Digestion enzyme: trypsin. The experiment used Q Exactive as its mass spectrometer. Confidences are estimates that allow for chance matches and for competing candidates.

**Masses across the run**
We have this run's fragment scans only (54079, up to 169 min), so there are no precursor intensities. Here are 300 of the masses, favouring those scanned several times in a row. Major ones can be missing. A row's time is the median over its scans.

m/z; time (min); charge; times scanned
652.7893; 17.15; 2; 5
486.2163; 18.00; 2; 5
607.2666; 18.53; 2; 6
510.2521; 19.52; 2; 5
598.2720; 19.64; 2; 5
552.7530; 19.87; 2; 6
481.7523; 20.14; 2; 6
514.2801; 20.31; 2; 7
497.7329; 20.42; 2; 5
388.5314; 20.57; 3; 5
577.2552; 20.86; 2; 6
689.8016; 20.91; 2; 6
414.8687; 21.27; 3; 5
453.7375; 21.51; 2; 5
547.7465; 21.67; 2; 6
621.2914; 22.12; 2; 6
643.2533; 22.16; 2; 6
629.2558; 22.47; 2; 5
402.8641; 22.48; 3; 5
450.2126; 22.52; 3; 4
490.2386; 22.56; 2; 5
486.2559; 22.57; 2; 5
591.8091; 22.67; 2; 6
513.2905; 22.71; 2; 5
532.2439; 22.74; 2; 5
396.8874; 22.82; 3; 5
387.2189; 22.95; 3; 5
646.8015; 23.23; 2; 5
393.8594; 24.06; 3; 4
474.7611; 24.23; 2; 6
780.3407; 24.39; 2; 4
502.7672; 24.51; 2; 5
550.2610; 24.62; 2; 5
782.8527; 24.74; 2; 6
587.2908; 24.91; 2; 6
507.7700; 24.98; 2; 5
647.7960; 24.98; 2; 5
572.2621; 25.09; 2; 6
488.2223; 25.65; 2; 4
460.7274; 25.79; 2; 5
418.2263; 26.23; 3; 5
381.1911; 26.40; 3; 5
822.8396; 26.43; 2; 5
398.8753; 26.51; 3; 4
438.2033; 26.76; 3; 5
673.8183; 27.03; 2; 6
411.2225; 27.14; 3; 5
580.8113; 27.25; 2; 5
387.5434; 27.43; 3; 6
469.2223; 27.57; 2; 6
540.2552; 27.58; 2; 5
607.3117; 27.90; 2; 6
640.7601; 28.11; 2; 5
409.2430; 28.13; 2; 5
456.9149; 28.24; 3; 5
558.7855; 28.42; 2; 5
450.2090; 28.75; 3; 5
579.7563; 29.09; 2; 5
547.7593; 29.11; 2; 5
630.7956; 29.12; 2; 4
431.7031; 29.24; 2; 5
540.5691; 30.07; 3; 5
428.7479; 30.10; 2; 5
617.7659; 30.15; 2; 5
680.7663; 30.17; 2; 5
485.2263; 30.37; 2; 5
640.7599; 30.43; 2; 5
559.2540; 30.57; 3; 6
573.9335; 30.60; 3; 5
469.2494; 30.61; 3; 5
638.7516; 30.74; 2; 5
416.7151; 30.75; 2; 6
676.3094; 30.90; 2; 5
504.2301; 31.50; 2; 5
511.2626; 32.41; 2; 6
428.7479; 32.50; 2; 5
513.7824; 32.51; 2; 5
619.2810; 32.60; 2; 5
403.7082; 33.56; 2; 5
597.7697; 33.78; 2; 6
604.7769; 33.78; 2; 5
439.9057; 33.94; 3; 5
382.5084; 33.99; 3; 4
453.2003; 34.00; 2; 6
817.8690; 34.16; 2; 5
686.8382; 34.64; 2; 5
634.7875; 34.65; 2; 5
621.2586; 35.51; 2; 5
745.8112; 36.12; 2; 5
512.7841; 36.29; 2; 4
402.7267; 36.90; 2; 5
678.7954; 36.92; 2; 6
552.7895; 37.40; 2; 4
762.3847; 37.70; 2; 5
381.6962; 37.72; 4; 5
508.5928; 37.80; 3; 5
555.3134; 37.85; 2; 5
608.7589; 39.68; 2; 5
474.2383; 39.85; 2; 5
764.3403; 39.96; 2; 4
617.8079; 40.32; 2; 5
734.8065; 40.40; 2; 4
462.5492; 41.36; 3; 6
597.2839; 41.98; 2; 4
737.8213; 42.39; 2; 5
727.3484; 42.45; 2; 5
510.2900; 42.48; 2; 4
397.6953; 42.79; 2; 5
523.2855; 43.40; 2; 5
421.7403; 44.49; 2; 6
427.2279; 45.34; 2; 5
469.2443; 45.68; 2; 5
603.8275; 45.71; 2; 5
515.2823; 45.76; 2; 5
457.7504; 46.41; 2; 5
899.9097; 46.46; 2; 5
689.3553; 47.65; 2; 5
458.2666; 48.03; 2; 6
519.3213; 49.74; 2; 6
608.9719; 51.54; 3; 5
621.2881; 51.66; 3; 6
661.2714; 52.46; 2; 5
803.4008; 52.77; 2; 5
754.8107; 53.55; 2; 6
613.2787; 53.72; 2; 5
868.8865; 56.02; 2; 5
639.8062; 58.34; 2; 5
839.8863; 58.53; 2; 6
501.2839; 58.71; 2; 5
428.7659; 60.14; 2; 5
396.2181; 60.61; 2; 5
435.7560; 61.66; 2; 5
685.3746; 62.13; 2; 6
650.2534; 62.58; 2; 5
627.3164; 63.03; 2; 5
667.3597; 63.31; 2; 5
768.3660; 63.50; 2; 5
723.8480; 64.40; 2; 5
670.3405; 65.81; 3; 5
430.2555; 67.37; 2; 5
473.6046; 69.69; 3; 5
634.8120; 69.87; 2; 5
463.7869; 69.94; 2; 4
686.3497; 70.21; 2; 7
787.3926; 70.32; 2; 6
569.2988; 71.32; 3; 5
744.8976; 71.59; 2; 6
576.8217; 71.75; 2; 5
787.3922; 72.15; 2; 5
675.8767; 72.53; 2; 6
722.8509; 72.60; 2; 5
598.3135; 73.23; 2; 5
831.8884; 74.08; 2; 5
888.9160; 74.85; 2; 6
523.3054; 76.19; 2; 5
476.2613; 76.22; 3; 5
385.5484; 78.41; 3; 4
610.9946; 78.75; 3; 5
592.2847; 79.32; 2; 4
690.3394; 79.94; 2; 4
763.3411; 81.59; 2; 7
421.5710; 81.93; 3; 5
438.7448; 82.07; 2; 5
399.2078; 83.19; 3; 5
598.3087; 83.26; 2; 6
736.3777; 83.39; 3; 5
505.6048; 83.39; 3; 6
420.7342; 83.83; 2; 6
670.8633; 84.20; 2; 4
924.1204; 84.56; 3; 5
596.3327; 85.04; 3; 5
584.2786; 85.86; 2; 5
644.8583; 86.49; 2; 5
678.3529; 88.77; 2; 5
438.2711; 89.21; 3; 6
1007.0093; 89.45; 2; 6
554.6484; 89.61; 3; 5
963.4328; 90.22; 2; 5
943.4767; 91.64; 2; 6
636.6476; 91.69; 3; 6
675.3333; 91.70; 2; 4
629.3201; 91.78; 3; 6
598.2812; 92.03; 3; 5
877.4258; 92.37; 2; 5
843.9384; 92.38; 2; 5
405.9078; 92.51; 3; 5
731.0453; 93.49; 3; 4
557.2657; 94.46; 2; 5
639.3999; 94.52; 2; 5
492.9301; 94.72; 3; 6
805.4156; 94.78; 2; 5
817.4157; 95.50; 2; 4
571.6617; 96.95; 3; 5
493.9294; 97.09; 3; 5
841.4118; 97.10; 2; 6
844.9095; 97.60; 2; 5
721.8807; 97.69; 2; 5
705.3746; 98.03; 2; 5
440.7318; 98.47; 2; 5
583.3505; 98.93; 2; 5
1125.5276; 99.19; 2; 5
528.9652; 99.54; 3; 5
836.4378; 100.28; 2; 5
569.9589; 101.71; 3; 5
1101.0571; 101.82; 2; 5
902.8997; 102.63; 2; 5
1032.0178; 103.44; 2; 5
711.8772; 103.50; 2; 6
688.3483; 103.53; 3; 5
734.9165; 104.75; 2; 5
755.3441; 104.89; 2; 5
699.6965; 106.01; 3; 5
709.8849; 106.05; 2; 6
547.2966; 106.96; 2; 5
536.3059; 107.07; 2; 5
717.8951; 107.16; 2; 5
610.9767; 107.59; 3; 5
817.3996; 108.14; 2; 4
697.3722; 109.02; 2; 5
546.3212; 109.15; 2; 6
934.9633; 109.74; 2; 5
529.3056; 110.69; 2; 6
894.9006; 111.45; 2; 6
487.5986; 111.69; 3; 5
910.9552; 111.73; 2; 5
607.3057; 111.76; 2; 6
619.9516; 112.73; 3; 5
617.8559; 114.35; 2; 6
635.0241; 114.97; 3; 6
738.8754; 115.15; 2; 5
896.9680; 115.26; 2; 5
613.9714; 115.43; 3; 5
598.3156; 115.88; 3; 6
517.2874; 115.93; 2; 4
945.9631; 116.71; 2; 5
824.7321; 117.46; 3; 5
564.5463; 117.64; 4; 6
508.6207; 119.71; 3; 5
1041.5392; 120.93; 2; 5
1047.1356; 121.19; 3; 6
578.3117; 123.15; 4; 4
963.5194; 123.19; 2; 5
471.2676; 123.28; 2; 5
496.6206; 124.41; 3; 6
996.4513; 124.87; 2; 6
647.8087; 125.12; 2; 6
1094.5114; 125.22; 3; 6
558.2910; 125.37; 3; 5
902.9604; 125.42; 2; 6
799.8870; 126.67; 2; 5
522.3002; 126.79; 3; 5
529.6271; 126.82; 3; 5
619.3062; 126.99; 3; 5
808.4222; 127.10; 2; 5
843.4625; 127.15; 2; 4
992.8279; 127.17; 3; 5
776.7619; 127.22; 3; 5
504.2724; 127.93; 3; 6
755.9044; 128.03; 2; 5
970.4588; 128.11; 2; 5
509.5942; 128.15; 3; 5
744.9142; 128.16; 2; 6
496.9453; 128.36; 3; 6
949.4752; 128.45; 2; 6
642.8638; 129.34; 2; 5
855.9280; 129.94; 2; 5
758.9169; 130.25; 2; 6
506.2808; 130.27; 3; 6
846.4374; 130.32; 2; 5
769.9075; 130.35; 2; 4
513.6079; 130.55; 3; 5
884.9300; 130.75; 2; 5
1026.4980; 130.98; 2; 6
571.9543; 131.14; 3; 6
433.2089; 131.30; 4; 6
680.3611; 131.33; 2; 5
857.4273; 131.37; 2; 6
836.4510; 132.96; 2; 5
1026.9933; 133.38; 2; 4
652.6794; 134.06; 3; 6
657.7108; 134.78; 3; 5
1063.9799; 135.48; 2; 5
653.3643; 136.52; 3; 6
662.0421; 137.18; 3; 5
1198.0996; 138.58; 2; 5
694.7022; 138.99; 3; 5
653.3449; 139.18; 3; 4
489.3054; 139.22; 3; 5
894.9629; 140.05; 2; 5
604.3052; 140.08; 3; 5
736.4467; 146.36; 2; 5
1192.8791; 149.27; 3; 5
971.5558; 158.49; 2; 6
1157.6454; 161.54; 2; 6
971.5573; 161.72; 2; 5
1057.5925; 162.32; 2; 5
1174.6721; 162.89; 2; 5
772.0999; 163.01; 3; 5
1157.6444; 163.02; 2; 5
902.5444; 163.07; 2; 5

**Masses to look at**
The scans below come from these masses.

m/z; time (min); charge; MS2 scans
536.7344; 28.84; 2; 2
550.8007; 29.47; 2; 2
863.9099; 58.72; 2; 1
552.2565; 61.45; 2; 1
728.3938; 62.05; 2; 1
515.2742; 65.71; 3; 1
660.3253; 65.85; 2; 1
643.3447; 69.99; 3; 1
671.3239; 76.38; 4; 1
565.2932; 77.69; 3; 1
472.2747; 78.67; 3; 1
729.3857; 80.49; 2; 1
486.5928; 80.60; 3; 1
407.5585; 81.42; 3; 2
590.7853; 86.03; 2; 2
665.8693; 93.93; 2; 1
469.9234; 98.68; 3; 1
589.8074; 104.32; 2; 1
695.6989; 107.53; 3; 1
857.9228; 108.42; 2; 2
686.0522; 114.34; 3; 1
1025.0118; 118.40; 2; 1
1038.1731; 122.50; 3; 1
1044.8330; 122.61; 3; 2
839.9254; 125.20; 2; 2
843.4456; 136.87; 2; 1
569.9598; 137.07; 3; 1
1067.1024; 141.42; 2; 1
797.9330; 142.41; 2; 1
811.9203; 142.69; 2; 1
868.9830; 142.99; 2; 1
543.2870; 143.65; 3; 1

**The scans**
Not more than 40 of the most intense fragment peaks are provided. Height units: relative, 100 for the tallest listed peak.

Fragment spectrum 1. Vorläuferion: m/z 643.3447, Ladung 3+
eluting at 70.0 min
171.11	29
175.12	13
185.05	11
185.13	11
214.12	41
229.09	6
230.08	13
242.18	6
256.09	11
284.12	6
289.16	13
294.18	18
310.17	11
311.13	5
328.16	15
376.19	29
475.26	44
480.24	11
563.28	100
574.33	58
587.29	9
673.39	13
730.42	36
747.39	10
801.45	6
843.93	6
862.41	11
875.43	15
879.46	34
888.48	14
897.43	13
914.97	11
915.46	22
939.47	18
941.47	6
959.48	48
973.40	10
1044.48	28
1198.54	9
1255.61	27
Assigned peaks: 175.12 is y1, 289.16 is y3, 376.19 is y4, 475.26 is y5, 574.33 is y6, 673.39 is y7, 730.42 is y8, 801.45 is y9, 888.48 is y10, 843.93 is y17++, 879.46 is y18++, 914.97 is y19++, 171.11 is b2, 939.47 is b9, 1255.61 is b13
Interpretation: VAASDRPELTSAGVVVSGGR
P(correct): 0.99

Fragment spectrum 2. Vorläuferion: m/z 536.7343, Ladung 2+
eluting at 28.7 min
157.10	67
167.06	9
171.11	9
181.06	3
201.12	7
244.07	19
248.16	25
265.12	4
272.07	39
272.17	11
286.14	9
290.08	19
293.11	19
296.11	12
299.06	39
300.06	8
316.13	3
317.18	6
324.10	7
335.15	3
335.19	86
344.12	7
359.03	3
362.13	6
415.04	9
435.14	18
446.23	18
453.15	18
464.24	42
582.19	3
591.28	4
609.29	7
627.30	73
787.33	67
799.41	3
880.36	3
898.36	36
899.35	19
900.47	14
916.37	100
Assigned peaks: 248.16 is y2, 335.19 is y3, 464.24 is y4, 627.30 is y5, 787.33 is y6, 916.37 is y7, 157.10 is b2, 286.14 is b3, 317.18 is y3-H2O, 446.23 is y4-H2O, 609.29 is y5-H2O, 898.36 is y7-H2O, 899.35 is y7-NH3, 265.12 is YE-CO internal, 272.07 is EC[Carbamidomethyl]-H2O internal, 290.08 is EC[Carbamidomethyl] internal, 293.11 is YE internal, 296.11 is C[Carbamidomethyl]Y-CO internal, 324.10 is C[Carbamidomethyl]Y internal, 435.14 is EC[Carbamidomethyl]Y-H2O internal, 453.15 is EC[Carbamidomethyl]Y internal, 582.19 is EC[Carbamidomethyl]YE internal
Interpretation: GVEC[Carbamidomethyl]YESTK
P(correct): 0.99

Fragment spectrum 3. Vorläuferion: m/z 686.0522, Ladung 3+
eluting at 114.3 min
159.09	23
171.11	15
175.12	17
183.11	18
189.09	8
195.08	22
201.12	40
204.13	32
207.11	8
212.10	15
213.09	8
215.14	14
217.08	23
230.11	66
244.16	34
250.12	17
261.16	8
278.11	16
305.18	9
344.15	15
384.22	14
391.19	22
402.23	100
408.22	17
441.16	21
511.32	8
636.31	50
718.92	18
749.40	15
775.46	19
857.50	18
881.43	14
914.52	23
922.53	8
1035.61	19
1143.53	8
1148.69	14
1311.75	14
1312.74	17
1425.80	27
Assigned peaks: 204.13 is y2, 305.18 is y3, 402.23 is y4, 718.92 is y13++, 775.46 is y14++, 230.11 is b2, 344.15 is b3, 384.22 is y4-H2O, 212.10 is b2-H2O, 213.09 is b2-NH3, 391.19 is NYL internal
Interpretation: TQNYLLEVDRPLVIPTGK
P(correct): 0.90

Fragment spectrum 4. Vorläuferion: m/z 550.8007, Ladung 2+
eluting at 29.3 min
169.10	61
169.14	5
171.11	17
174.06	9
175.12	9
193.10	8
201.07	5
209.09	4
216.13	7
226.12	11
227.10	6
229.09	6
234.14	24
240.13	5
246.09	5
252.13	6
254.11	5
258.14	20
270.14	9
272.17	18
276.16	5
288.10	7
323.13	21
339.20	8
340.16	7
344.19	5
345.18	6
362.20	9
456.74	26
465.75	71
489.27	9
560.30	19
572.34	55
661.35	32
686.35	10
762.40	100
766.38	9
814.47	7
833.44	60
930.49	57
Assigned peaks: 276.16 is y2, 489.27 is y4, 560.30 is y5, 661.35 is y6, 762.40 is y7, 833.44 is y8, 930.49 is y9, 465.75 is y9++, 171.11 is b2, 339.20 is b4, 258.14 is y2-H2O, 456.74 is y9-H2O++, 169.10 is PA internal, 252.13 is PAT-H2O internal, 270.14 is PAT internal, 345.18 is ATTA internal
Interpretation: AVPATTANVEK
P(correct): 0.99

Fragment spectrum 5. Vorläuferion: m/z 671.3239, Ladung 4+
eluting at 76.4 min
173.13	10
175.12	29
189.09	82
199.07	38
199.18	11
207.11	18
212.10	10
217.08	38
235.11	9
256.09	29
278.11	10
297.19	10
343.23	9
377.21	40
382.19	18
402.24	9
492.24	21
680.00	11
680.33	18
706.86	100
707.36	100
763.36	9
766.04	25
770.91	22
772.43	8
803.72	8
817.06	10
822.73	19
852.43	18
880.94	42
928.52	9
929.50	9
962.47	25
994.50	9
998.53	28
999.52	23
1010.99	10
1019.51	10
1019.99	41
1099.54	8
Assigned peaks: 175.12 is y1, 377.21 is y3, 492.24 is y4, 763.36 is y6, 382.19 is y6++, 706.86 is y13++, 770.91 is y14++, 852.43 is y15++, 880.94 is y16++, 962.47 is y17++, 680.00 is y18+++, 803.72 is y22+++, 822.73 is y23+++, 217.08 is b2, 1010.99 is y18-NH3++, 199.07 is b2-H2O, 256.09 is b3-H2O, 189.09 is a2, 212.10 is PGG internal, 278.11 is NY internal, 680.33 is y18+++ 13C, 707.36 is y13++ 13C
Interpretation: DTGNGSLNYGYKPGGIPIDRDDTTR
P(correct): 0.99

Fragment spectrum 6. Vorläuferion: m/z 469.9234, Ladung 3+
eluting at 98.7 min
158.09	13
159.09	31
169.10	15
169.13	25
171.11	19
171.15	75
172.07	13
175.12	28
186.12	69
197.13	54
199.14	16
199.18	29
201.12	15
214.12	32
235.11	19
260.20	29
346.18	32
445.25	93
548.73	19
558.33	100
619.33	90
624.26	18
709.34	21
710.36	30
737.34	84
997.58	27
Assigned peaks: 175.12 is y1, 346.18 is y3, 445.25 is y4, 558.33 is y5, 619.33 is y12++, 171.11 is b2, 624.26 is b7, 737.34 is b8, 158.09 is y1-NH3, 172.07 is NG internal, 186.12 is VN-CO internal, 214.12 is VN internal
Interpretation: GLGADSTLILVNGR with a sodium ion in place of a proton (+21.982 Da); the site is not settled
P(correct): 0.90

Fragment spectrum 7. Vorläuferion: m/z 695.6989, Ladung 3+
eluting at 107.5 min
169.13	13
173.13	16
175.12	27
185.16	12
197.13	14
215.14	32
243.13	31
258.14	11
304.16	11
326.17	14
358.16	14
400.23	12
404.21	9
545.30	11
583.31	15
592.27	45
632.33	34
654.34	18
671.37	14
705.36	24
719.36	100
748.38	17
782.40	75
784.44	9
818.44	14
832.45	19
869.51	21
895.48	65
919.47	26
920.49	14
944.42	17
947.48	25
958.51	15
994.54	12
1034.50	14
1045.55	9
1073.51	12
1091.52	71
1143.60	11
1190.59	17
Assigned peaks: 175.12 is y1, 304.16 is y2, 545.30 is y4, 632.33 is y5, 719.36 is y6, 832.45 is y7, 919.47 is y8, 1034.50 is y9, 1091.52 is y10, 1190.59 is y11, 583.31 is b5, 654.34 is b6, 782.40 is b7, 895.48 is b8, 994.54 is b9, 1073.51 is y10-H2O, 947.48 is b18-NH3++, 215.14 is EL-CO internal, 243.13 is EL internal, 358.16 is ELD internal
Interpretation: KPELDAQLVGDSISSQLER
P(correct): 0.99

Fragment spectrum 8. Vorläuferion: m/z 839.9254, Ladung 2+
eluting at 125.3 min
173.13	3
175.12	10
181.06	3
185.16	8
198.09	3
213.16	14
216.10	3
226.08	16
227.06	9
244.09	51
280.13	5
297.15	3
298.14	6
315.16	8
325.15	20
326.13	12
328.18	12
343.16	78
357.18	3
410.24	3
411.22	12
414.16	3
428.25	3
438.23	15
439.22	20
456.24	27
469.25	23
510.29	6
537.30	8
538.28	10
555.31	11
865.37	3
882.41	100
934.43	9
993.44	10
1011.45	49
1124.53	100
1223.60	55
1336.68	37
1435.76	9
Assigned peaks: 175.12 is y1, 469.25 is y3, 882.41 is y7, 1011.45 is y8, 1124.53 is y9, 1223.60 is y10, 1336.68 is y11, 1435.76 is y12, 244.09 is b2, 343.16 is b3, 456.24 is b4, 555.31 is b5, 993.44 is y8-H2O, 226.08 is b2-H2O, 227.06 is b2-NH3, 325.15 is b3-H2O, 326.13 is b3-NH3, 438.23 is b4-H2O, 439.22 is b4-NH3, 537.30 is b5-H2O, 538.28 is b5-NH3, 216.10 is a2, 315.16 is a3, 428.25 is a4, 185.16 is VL-CO internal, 213.16 is VL internal, 328.18 is DVL internal, 414.16 is PNSD internal
Interpretation: QDVLVIEPNSDFFR
P(correct): 0.99

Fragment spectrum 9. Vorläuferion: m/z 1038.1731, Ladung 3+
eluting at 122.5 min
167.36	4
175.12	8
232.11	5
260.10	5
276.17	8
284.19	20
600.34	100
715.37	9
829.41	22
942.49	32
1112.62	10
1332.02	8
Assigned peaks: 175.12 is y1, 276.17 is y2, 600.34 is y5, 715.37 is y6, 829.41 is y7, 942.49 is y8, 284.19 is b3
Interpretation: GLIVNAQSPQAVLDSDC[Carbamidomethyl]DDGILNDPNITR at M+2
P(correct): 0.80
Next best: GLIVN[Deamidated]AQSPQAVLDSDC[Carbamidomethyl]DDGILNDPNITR at M+1 0.05
A deamidated peptide is hard to tell from a heavier isotope of the unmodified one.

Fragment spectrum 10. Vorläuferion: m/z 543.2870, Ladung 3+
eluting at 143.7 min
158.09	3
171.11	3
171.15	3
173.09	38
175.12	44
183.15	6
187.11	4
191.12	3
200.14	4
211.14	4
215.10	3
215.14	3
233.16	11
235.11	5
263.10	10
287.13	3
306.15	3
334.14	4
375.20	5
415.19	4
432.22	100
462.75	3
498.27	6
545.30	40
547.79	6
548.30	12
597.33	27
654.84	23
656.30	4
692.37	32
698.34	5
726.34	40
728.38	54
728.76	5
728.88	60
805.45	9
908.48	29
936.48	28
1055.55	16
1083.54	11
Assigned peaks: -
Interpretation: no reliable match

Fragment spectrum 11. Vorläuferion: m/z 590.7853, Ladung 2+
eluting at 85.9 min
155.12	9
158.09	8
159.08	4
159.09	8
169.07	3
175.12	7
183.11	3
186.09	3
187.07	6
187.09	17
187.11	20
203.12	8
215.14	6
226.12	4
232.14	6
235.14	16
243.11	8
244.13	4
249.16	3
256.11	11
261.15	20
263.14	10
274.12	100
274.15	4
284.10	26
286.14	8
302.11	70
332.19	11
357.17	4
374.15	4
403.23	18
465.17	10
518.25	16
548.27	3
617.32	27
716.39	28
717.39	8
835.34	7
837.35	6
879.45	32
Assigned peaks: 261.15 is y2, 332.19 is y3, 403.23 is y4, 518.25 is y5, 617.32 is y6, 716.39 is y7, 879.45 is y8, 302.11 is b2, 465.17 is b3, 244.13 is y2-NH3, 284.10 is b2-H2O, 274.12 is a2, 158.09 is AN-CO internal, 159.08 is DA-CO internal, 186.09 is AN internal, 187.07 is DA internal, 235.14 is YV-CO internal, 263.14 is YV internal, 286.14 is VDA internal, 357.17 is VDAA internal, 159.09 is imm W
Interpretation: DWYVVDAANK
P(correct): 0.99

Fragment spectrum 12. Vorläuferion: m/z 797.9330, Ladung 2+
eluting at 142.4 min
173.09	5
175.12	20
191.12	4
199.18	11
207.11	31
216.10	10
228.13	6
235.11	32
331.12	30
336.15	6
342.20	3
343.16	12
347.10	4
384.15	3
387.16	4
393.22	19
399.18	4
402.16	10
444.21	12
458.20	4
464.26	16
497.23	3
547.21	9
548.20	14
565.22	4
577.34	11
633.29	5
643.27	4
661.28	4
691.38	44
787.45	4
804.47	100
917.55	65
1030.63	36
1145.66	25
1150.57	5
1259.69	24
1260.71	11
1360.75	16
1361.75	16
Assigned peaks: 175.12 is y1, 393.22 is y3, 464.26 is y4, 577.34 is y5, 691.38 is y6, 804.47 is y7, 917.55 is y8, 1030.63 is y9, 1145.66 is y10, 1259.69 is y11, 1360.75 is y12, 235.11 is b2, 336.15 is b3, 565.22 is b5, 547.21 is b5-H2O, 548.20 is b5-NH3, 661.28 is b6-NH3, 207.11 is a2, 173.09 is AT internal, 216.10 is TN internal, 228.13 is IN internal, 331.12 is TND internal, 342.20 is DLI internal, 343.16 is NDL internal, 402.16 is ATND internal, 444.21 is TNDL internal, 1361.75 is y12 13C
Interpretation: YATNDLIINLAAFR
P(correct): 0.99

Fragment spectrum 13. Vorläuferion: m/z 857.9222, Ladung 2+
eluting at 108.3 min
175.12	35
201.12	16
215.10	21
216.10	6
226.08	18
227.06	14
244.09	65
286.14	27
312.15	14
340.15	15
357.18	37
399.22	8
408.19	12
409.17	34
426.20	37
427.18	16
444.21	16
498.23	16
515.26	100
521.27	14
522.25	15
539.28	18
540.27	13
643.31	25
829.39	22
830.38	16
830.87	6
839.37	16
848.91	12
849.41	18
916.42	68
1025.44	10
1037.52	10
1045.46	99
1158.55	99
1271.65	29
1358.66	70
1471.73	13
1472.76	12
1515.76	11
Assigned peaks: 175.12 is y1, 515.26 is y4, 643.31 is y5, 829.39 is y6, 916.42 is y7, 1045.46 is y8, 1158.55 is y9, 1358.66 is y11, 244.09 is b2, 357.18 is b3, 444.21 is b4, 498.23 is y4-NH3, 226.08 is b2-H2O, 227.06 is b2-NH3, 340.15 is b3-NH3, 426.20 is b4-H2O, 427.18 is b4-NH3, 539.28 is b5-H2O, 540.27 is b5-NH3, 216.10 is a2, 849.41 is parent-NH3++, 201.12 is IS internal
Interpretation: QDISIIESWQPQDR
P(correct): 0.99

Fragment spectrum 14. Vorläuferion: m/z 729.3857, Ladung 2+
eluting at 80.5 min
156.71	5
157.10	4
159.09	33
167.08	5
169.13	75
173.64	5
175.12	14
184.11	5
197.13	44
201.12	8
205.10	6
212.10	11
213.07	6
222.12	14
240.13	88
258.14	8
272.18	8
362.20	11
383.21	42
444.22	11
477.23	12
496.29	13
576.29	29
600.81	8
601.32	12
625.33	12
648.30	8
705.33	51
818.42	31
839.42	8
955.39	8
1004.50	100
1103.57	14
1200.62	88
Assigned peaks: 362.20 is y3, 477.23 is y4, 576.29 is y5, 705.33 is y6, 818.42 is y7, 1004.50 is y8, 1103.57 is y9, 1200.62 is y10, 600.81 is y10++, 258.14 is b2, 240.13 is b2-H2O, 169.13 is PV-CO internal, 197.13 is PV internal, 383.21 is PVW internal, 496.29 is PVWL internal, 625.33 is PVWLE internal, 159.09 is imm W, 601.32 is y10++ 13C
Interpretation: EKPVWLEVDNTK
P(correct): 0.99

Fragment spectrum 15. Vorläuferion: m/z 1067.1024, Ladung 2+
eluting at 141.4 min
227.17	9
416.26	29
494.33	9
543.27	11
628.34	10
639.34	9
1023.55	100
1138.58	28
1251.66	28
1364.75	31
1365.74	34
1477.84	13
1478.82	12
Assigned peaks: 416.26 is y4, 628.34 is y6, 1023.55 is y10, 1138.58 is y11, 1251.66 is y12, 1364.75 is y13, 227.17 is b2, 1365.74 is y13 13C
Interpretation: LLSENVILLDPALNPDGLAR
P(correct): 0.90

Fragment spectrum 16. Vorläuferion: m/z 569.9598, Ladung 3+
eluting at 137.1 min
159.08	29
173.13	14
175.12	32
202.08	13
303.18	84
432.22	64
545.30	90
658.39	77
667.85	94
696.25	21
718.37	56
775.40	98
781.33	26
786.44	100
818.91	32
Assigned peaks: 175.12 is y1, 303.18 is y2, 432.22 is y3, 545.30 is y4, 658.39 is y5, 786.44 is y6, 667.85 is y11++, 718.37 is y12++, 775.40 is y13++, 818.91 is y14++, 159.08 is b2, 696.25 is b7, 202.08 is SN internal
Interpretation: ASNTGENLLQLLEQR with a sodium ion in place of a proton (+21.982 Da) (unlocalised)
P(correct): 0.90

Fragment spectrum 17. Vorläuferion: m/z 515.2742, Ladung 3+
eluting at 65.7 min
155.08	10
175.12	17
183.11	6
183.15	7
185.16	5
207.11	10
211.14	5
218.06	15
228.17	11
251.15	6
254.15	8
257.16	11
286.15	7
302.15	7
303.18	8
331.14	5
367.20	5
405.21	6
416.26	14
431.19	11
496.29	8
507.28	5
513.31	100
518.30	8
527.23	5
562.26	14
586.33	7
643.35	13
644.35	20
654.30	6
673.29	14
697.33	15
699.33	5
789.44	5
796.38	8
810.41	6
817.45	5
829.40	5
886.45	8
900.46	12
Assigned peaks: 175.12 is y1, 303.18 is y2, 416.26 is y3, 513.31 is y4, 257.16 is y4++, 644.35 is y5, 886.45 is y8, 228.17 is b2, 900.46 is b9, 286.15 is y2-NH3, 496.29 is y4-NH3, 211.14 is b2-NH3, 183.11 is b4-NH3++, 155.08 is PG internal, 302.15 is PGF internal, 431.19 is PGFE internal
Interpretation: VKPGFEGGQMPLQR
P(correct): 0.99

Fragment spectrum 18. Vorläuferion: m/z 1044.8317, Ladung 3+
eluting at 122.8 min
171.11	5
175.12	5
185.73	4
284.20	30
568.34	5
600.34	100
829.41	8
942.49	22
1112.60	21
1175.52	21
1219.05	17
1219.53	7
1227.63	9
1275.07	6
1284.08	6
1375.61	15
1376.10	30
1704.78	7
Assigned peaks: 175.12 is y1, 600.34 is y5, 829.41 is y7, 942.49 is y8, 1112.60 is y10, 1227.63 is y11, 1175.52 is y21++, 1219.05 is y22++, 1375.61 is y25++, 171.11 is b2, 284.20 is b3, 568.34 is b6
Interpretation: GLIVNAQSPQAVLDSDC[Carbamidomethyl]DDGILNDPNITR plus a sodium ion in place of a proton (+21.982 Da), site not determined
P(correct): 0.40

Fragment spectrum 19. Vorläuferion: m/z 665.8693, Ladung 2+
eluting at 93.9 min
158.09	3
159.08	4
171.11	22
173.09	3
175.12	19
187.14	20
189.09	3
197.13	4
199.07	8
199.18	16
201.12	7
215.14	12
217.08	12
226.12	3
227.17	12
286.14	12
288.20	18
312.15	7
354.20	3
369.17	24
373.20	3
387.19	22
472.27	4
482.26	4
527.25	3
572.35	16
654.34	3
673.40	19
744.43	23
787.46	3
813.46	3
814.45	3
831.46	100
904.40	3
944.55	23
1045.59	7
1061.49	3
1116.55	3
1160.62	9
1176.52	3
Assigned peaks: 175.12 is y1, 288.20 is y2, 572.35 is y5, 673.40 is y6, 744.43 is y7, 831.46 is y8, 944.55 is y9, 1045.59 is y10, 1160.62 is y11, 171.11 is b2, 286.14 is b3, 387.19 is b4, 158.09 is y1-NH3, 813.46 is y8-H2O, 369.17 is b4-H2O, 482.26 is b5-H2O, 159.08 is SA internal, 173.09 is AT internal, 187.14 is TI-CO internal, 189.09 is DT-CO internal, 197.13 is TI-H2O internal, 199.07 is DT-H2O internal, 199.18 is IL-CO internal, 201.12 is IS internal, 215.14 is TI internal, 217.08 is DT internal, 227.17 is IL internal, 373.20 is TISA internal
Interpretation: GLDTISATGNILR
P(correct): 0.99

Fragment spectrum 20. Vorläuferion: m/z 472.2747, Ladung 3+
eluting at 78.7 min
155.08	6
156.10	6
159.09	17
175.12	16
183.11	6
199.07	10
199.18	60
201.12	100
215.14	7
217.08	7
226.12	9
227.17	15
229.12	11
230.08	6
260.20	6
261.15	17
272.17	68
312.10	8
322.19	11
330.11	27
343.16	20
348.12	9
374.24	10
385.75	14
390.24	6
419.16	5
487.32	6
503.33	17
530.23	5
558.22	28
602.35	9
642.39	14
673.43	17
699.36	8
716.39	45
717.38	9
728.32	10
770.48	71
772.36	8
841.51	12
Assigned peaks: 390.24 is y3, 503.33 is y4, 673.43 is y6, 770.48 is y7, 385.75 is y7++, 227.17 is b2, 199.18 is a2, 226.12 is APG internal, 330.11 is ESM-H2O internal, 348.12 is ESM internal, 419.16 is ESMA internal
Interpretation: LIESMAPGIISRK
P(correct): 0.99

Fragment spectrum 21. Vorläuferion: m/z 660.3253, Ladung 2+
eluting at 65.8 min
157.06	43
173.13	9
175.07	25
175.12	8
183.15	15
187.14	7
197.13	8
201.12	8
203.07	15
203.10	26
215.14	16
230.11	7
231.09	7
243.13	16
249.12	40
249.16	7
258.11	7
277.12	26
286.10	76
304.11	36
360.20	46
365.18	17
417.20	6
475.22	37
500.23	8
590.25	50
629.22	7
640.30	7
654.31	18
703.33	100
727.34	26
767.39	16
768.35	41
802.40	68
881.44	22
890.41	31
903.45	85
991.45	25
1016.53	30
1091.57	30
Assigned peaks: 175.12 is y1, 360.20 is y3, 475.22 is y4, 590.25 is y5, 703.33 is y6, 802.40 is y7, 903.45 is y8, 1016.53 is y9, 175.07 is b2, 304.11 is b3, 417.20 is b4, 157.06 is b2-H2O, 286.10 is b3-H2O, 500.23 is b5-H2O, 173.13 is TV-CO internal, 187.14 is LT-CO internal, 197.13 is LT-H2O internal, 201.12 is TV internal, 215.14 is LT internal, 243.13 is EL internal
Interpretation: SSELTVIDDQGR
P(correct): 0.99

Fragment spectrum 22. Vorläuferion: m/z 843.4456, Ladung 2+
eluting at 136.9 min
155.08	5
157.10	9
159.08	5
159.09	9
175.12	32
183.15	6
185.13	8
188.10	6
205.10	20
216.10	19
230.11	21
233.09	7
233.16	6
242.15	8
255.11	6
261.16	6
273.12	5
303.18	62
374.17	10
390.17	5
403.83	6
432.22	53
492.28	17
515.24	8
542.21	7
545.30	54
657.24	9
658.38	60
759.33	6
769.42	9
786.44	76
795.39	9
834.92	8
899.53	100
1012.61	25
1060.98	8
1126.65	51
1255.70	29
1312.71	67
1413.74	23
Against scan 16, the neutral mass is about 21.98 Da lighter. Shared peaks include that scan's b2, y1, y2, y3, y4, y5 and y6.
Assigned peaks: 175.12 is y1, 303.18 is y2, 432.22 is y3, 545.30 is y4, 658.38 is y5, 786.44 is y6, 899.53 is y7, 1012.61 is y8, 1126.65 is y9, 1255.70 is y10, 1312.71 is y11, 159.08 is b2, 273.12 is b3, 374.17 is b4, 769.42 is y6-NH3, 255.11 is b3-H2O, 542.21 is b6-H2O, 657.24 is b7-NH3, 834.92 is parent-NH3++, 188.10 is NT-CO internal, 216.10 is NT internal, 242.15 is LQ internal
Interpretation: ASNTGENLLQLLEQR
P(correct): 0.99

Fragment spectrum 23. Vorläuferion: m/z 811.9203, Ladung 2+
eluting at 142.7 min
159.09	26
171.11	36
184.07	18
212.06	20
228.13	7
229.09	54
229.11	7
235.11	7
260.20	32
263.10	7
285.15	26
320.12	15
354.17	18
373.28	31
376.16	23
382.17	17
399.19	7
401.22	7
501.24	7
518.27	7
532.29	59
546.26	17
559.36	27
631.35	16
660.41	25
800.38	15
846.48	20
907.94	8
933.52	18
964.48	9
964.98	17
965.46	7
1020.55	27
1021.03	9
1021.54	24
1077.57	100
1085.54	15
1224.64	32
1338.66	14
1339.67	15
Assigned peaks: 260.20 is y2, 373.28 is y3, 559.36 is y4, 660.41 is y5, 846.48 is y6, 933.52 is y7, 1020.55 is y8, 1077.57 is y9, 1224.64 is y10, 1338.66 is y11, 171.11 is b2, 285.15 is b3, 399.19 is b4, 546.26 is b5, 382.17 is b4-NH3, 229.09 is NN internal, 376.16 is NNF internal, 401.22 is TWL internal, 159.09 is imm W, 1339.67 is y11 13C
Interpretation: AVNNFGSSWTWLIK
P(correct): 0.99

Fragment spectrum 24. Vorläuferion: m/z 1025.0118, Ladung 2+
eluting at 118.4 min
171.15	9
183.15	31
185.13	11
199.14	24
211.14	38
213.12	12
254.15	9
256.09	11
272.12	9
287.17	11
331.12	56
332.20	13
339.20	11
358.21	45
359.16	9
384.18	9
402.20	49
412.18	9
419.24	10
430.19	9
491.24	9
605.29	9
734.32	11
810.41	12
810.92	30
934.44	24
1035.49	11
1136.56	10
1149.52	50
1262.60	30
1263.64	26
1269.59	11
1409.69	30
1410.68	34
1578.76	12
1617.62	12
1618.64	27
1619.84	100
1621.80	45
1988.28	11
Assigned peaks: 491.24 is y5, 605.29 is y6, 734.32 is y7, 934.44 is y9, 1035.49 is y10, 1149.52 is y11, 1262.60 is y12, 1409.69 is y13, 1619.84 is y15, 810.41 is y15++, 331.12 is b4, 430.19 is b5, 287.17 is y3-H2O, 402.20 is y4-H2O, 256.09 is b3-H2O, 412.18 is b5-H2O, 183.15 is PL-CO internal, 211.14 is PL internal, 254.15 is GVP internal, 272.12 is DGV internal, 358.21 is PLF internal, 359.16 is SDGV internal
Interpretation: ASDGVPLFINTSLENADSAK
P(correct): 0.99

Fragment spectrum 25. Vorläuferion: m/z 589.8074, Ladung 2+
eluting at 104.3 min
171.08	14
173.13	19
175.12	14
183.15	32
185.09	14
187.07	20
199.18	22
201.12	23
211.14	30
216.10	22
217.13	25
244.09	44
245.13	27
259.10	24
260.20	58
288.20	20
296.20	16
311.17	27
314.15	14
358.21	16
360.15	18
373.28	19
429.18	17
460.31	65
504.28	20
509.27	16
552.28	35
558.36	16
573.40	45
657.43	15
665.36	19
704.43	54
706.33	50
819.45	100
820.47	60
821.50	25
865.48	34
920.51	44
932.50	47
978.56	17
Assigned peaks: 260.20 is y2, 373.28 is y3, 460.31 is y4, 573.40 is y5, 704.43 is y6, 920.51 is y8, 259.10 is b3, 360.15 is b4, 509.27 is y9-NH3++
Interpretation: SGNTDMLSILK
P(correct): 0.99

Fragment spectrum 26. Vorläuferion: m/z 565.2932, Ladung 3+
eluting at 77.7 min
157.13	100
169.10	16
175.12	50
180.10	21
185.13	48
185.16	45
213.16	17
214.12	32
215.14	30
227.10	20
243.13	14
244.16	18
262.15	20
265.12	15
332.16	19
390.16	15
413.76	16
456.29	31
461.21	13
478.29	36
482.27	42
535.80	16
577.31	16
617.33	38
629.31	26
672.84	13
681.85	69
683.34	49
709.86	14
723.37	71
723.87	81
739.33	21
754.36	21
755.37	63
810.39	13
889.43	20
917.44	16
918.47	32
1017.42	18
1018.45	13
Assigned peaks: 175.12 is y1, 456.29 is y4, 413.76 is y7++, 478.29 is y8++, 535.80 is y9++, 617.33 is y10++, 681.85 is y11++, 755.37 is y12++, 185.13 is b2, 332.16 is b3, 461.21 is b4, 672.84 is y11-H2O++, 723.37 is y12-CH4SO++, 157.13 is a2, 169.10 is PA internal, 215.14 is TL internal, 390.16 is LM[Oxidation]E internal, 723.87 is y12-CH4SO++ 13C
Interpretation: ALM[Oxidation]EYDETLRPALR
P(correct): 0.99

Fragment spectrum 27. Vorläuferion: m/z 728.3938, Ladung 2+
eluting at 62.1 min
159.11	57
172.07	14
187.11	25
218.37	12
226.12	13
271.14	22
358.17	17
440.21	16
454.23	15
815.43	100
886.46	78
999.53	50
Assigned peaks: 815.43 is y7, 886.46 is y8, 999.53 is y9, 187.11 is b2, 358.17 is b4, 226.12 is b3-H2O, 440.21 is b5-NH3, 159.11 is a2, 172.07 is GN internal, 271.14 is VGN internal, 454.23 is PQEV internal
Interpretation: SVGNVIAPQEVTNK
P(correct): 0.90

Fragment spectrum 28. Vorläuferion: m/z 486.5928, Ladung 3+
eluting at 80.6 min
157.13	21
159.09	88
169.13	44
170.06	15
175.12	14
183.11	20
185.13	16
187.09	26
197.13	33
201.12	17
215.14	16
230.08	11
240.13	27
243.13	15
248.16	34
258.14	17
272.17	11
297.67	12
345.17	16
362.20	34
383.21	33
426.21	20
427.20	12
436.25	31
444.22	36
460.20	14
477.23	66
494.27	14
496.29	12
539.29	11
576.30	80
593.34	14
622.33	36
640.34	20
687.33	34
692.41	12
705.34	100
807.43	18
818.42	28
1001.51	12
Same neutral mass as scan 14, at another charge and at about the same time. The peaks in common include scan 14's b2, y3, y4, y5, y6 and y7.
Assigned peaks: 248.16 is y2, 362.20 is y3, 477.23 is y4, 576.30 is y5, 705.34 is y6, 818.42 is y7, 258.14 is b2, 640.34 is b5, 345.17 is y3-NH3, 460.20 is y4-NH3, 687.33 is y6-H2O, 240.13 is b2-H2O, 436.25 is b4-H2O, 622.33 is b5-H2O, 169.13 is PV-CO internal, 197.13 is PV internal, 215.14 is LE-CO internal, 230.08 is DN internal, 243.13 is LE internal, 383.21 is PVW internal, 496.29 is PVWL internal, 159.09 is imm W
Interpretation: EKPVWLEVDNTK
P(correct): 0.99

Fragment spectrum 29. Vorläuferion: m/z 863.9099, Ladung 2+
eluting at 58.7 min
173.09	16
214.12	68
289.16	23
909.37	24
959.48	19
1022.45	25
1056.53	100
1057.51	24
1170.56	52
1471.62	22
Assigned peaks: 959.48 is y9, 1056.53 is y10, 1170.56 is y11, 214.12 is b2
Interpretation: VNVDENPNSPAQMGVR
P(correct): 0.90

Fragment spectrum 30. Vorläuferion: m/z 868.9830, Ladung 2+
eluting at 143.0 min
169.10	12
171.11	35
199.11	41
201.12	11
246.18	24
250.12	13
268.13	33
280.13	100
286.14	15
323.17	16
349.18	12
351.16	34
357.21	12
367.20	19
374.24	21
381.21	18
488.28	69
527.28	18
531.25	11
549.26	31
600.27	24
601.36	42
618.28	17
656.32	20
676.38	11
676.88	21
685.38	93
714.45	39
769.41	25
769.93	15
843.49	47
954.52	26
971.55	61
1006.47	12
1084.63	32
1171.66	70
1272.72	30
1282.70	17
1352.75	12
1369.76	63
Assigned peaks: 246.18 is y2, 374.24 is y3, 488.28 is y4, 601.36 is y5, 714.45 is y6, 843.49 is y7, 971.55 is y8, 1084.63 is y9, 1171.66 is y10, 1272.72 is y11, 1369.76 is y12, 685.38 is y12++, 357.21 is y3-NH3, 954.52 is y8-NH3, 676.38 is y12-H2O++, 280.13 is b3-NH3, 351.16 is b4-NH3, 549.26 is b6-NH3, 1006.47 is b10-NH3, 169.10 is AP internal, 171.11 is PT-CO internal, 199.11 is PT internal, 201.12 is SL internal, 268.13 is PTS-H2O internal, 286.14 is PTS internal, 367.20 is PAPT internal, 527.28 is PTSLQ internal, 656.32 is PTSLQE internal
Interpretation: QAPAPTSLQELLNQVK
P(correct): 0.99

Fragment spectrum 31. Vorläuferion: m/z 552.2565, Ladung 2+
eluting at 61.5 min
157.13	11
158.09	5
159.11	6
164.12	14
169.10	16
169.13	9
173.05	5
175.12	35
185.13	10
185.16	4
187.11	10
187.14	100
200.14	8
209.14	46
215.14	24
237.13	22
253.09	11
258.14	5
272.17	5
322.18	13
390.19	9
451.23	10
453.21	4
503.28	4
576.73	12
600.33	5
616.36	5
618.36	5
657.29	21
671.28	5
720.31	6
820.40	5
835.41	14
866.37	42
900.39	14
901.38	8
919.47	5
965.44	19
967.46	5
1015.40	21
Assigned peaks: 175.12 is y1, 322.18 is y2, 451.23 is y3, 866.37 is y6, 965.44 is y7, 237.13 is b2, 158.09 is y1-NH3, 209.14 is a2
Interpretation: HVWNDEFR at M+1
P(correct): 0.99

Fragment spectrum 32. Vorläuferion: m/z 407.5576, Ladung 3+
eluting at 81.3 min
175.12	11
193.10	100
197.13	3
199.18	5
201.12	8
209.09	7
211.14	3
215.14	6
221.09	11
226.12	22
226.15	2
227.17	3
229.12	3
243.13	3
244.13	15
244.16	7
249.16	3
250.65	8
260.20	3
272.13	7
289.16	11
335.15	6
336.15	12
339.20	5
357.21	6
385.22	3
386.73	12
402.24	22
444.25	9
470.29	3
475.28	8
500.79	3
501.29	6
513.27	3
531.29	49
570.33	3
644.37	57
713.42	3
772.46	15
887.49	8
Assigned peaks: -
Interpretation: none found

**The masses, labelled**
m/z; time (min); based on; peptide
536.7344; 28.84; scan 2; GVEC[Carbamidomethyl]YESTK
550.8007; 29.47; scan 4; AVPATTANVEK
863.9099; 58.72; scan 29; VNVDENPNSPAQMGVR
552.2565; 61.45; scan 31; HVWNDEFR at M+1
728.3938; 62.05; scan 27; SVGNVIAPQEVTNK
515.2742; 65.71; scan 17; VKPGFEGGQMPLQR
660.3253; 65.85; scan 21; SSELTVIDDQGR
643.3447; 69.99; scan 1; VAASDRPELTSAGVVVSGGR
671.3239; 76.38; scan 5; DTGNGSLNYGYKPGGIPIDRDDTTR
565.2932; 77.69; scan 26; ALM[Oxidation]EYDETLRPALR
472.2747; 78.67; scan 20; LIESMAPGIISRK
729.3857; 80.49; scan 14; EKPVWLEVDNTK
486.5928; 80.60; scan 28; EKPVWLEVDNTK
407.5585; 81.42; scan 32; unknown
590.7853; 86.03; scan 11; DWYVVDAANK
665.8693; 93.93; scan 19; GLDTISATGNILR
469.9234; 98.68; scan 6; GLGADSTLILVNGR + a sodium ion in place of a proton (+21.982 Da) (site open)
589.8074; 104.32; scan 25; SGNTDMLSILK
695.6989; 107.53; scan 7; KPELDAQLVGDSISSQLER
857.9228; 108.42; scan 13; QDISIIESWQPQDR
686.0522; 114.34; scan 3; TQNYLLEVDRPLVIPTGK
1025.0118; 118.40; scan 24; ASDGVPLFINTSLENADSAK
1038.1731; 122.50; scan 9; GLIVNAQSPQAVLDSDC[Carbamidomethyl]DDGILNDPNITR at M+2 (uncertain)
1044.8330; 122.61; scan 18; GLIVNAQSPQAVLDSDC[Carbamidomethyl]DDGILNDPNITR, carrying a sodium ion in place of a proton (+21.982 Da) at an undetermined site (only a guess)
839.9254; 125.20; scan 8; QDVLVIEPNSDFFR
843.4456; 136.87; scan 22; ASNTGENLLQLLEQR
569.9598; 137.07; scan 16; ASNTGENLLQLLEQR with a sodium ion in place of a proton (+21.982 Da); the site is not settled
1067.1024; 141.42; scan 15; LLSENVILLDPALNPDGLAR
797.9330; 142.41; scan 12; YATNDLIINLAAFR
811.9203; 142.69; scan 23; AVNNFGSSWTWLIK
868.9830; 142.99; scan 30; QAPAPTSLQELLNQVK
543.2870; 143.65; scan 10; unknown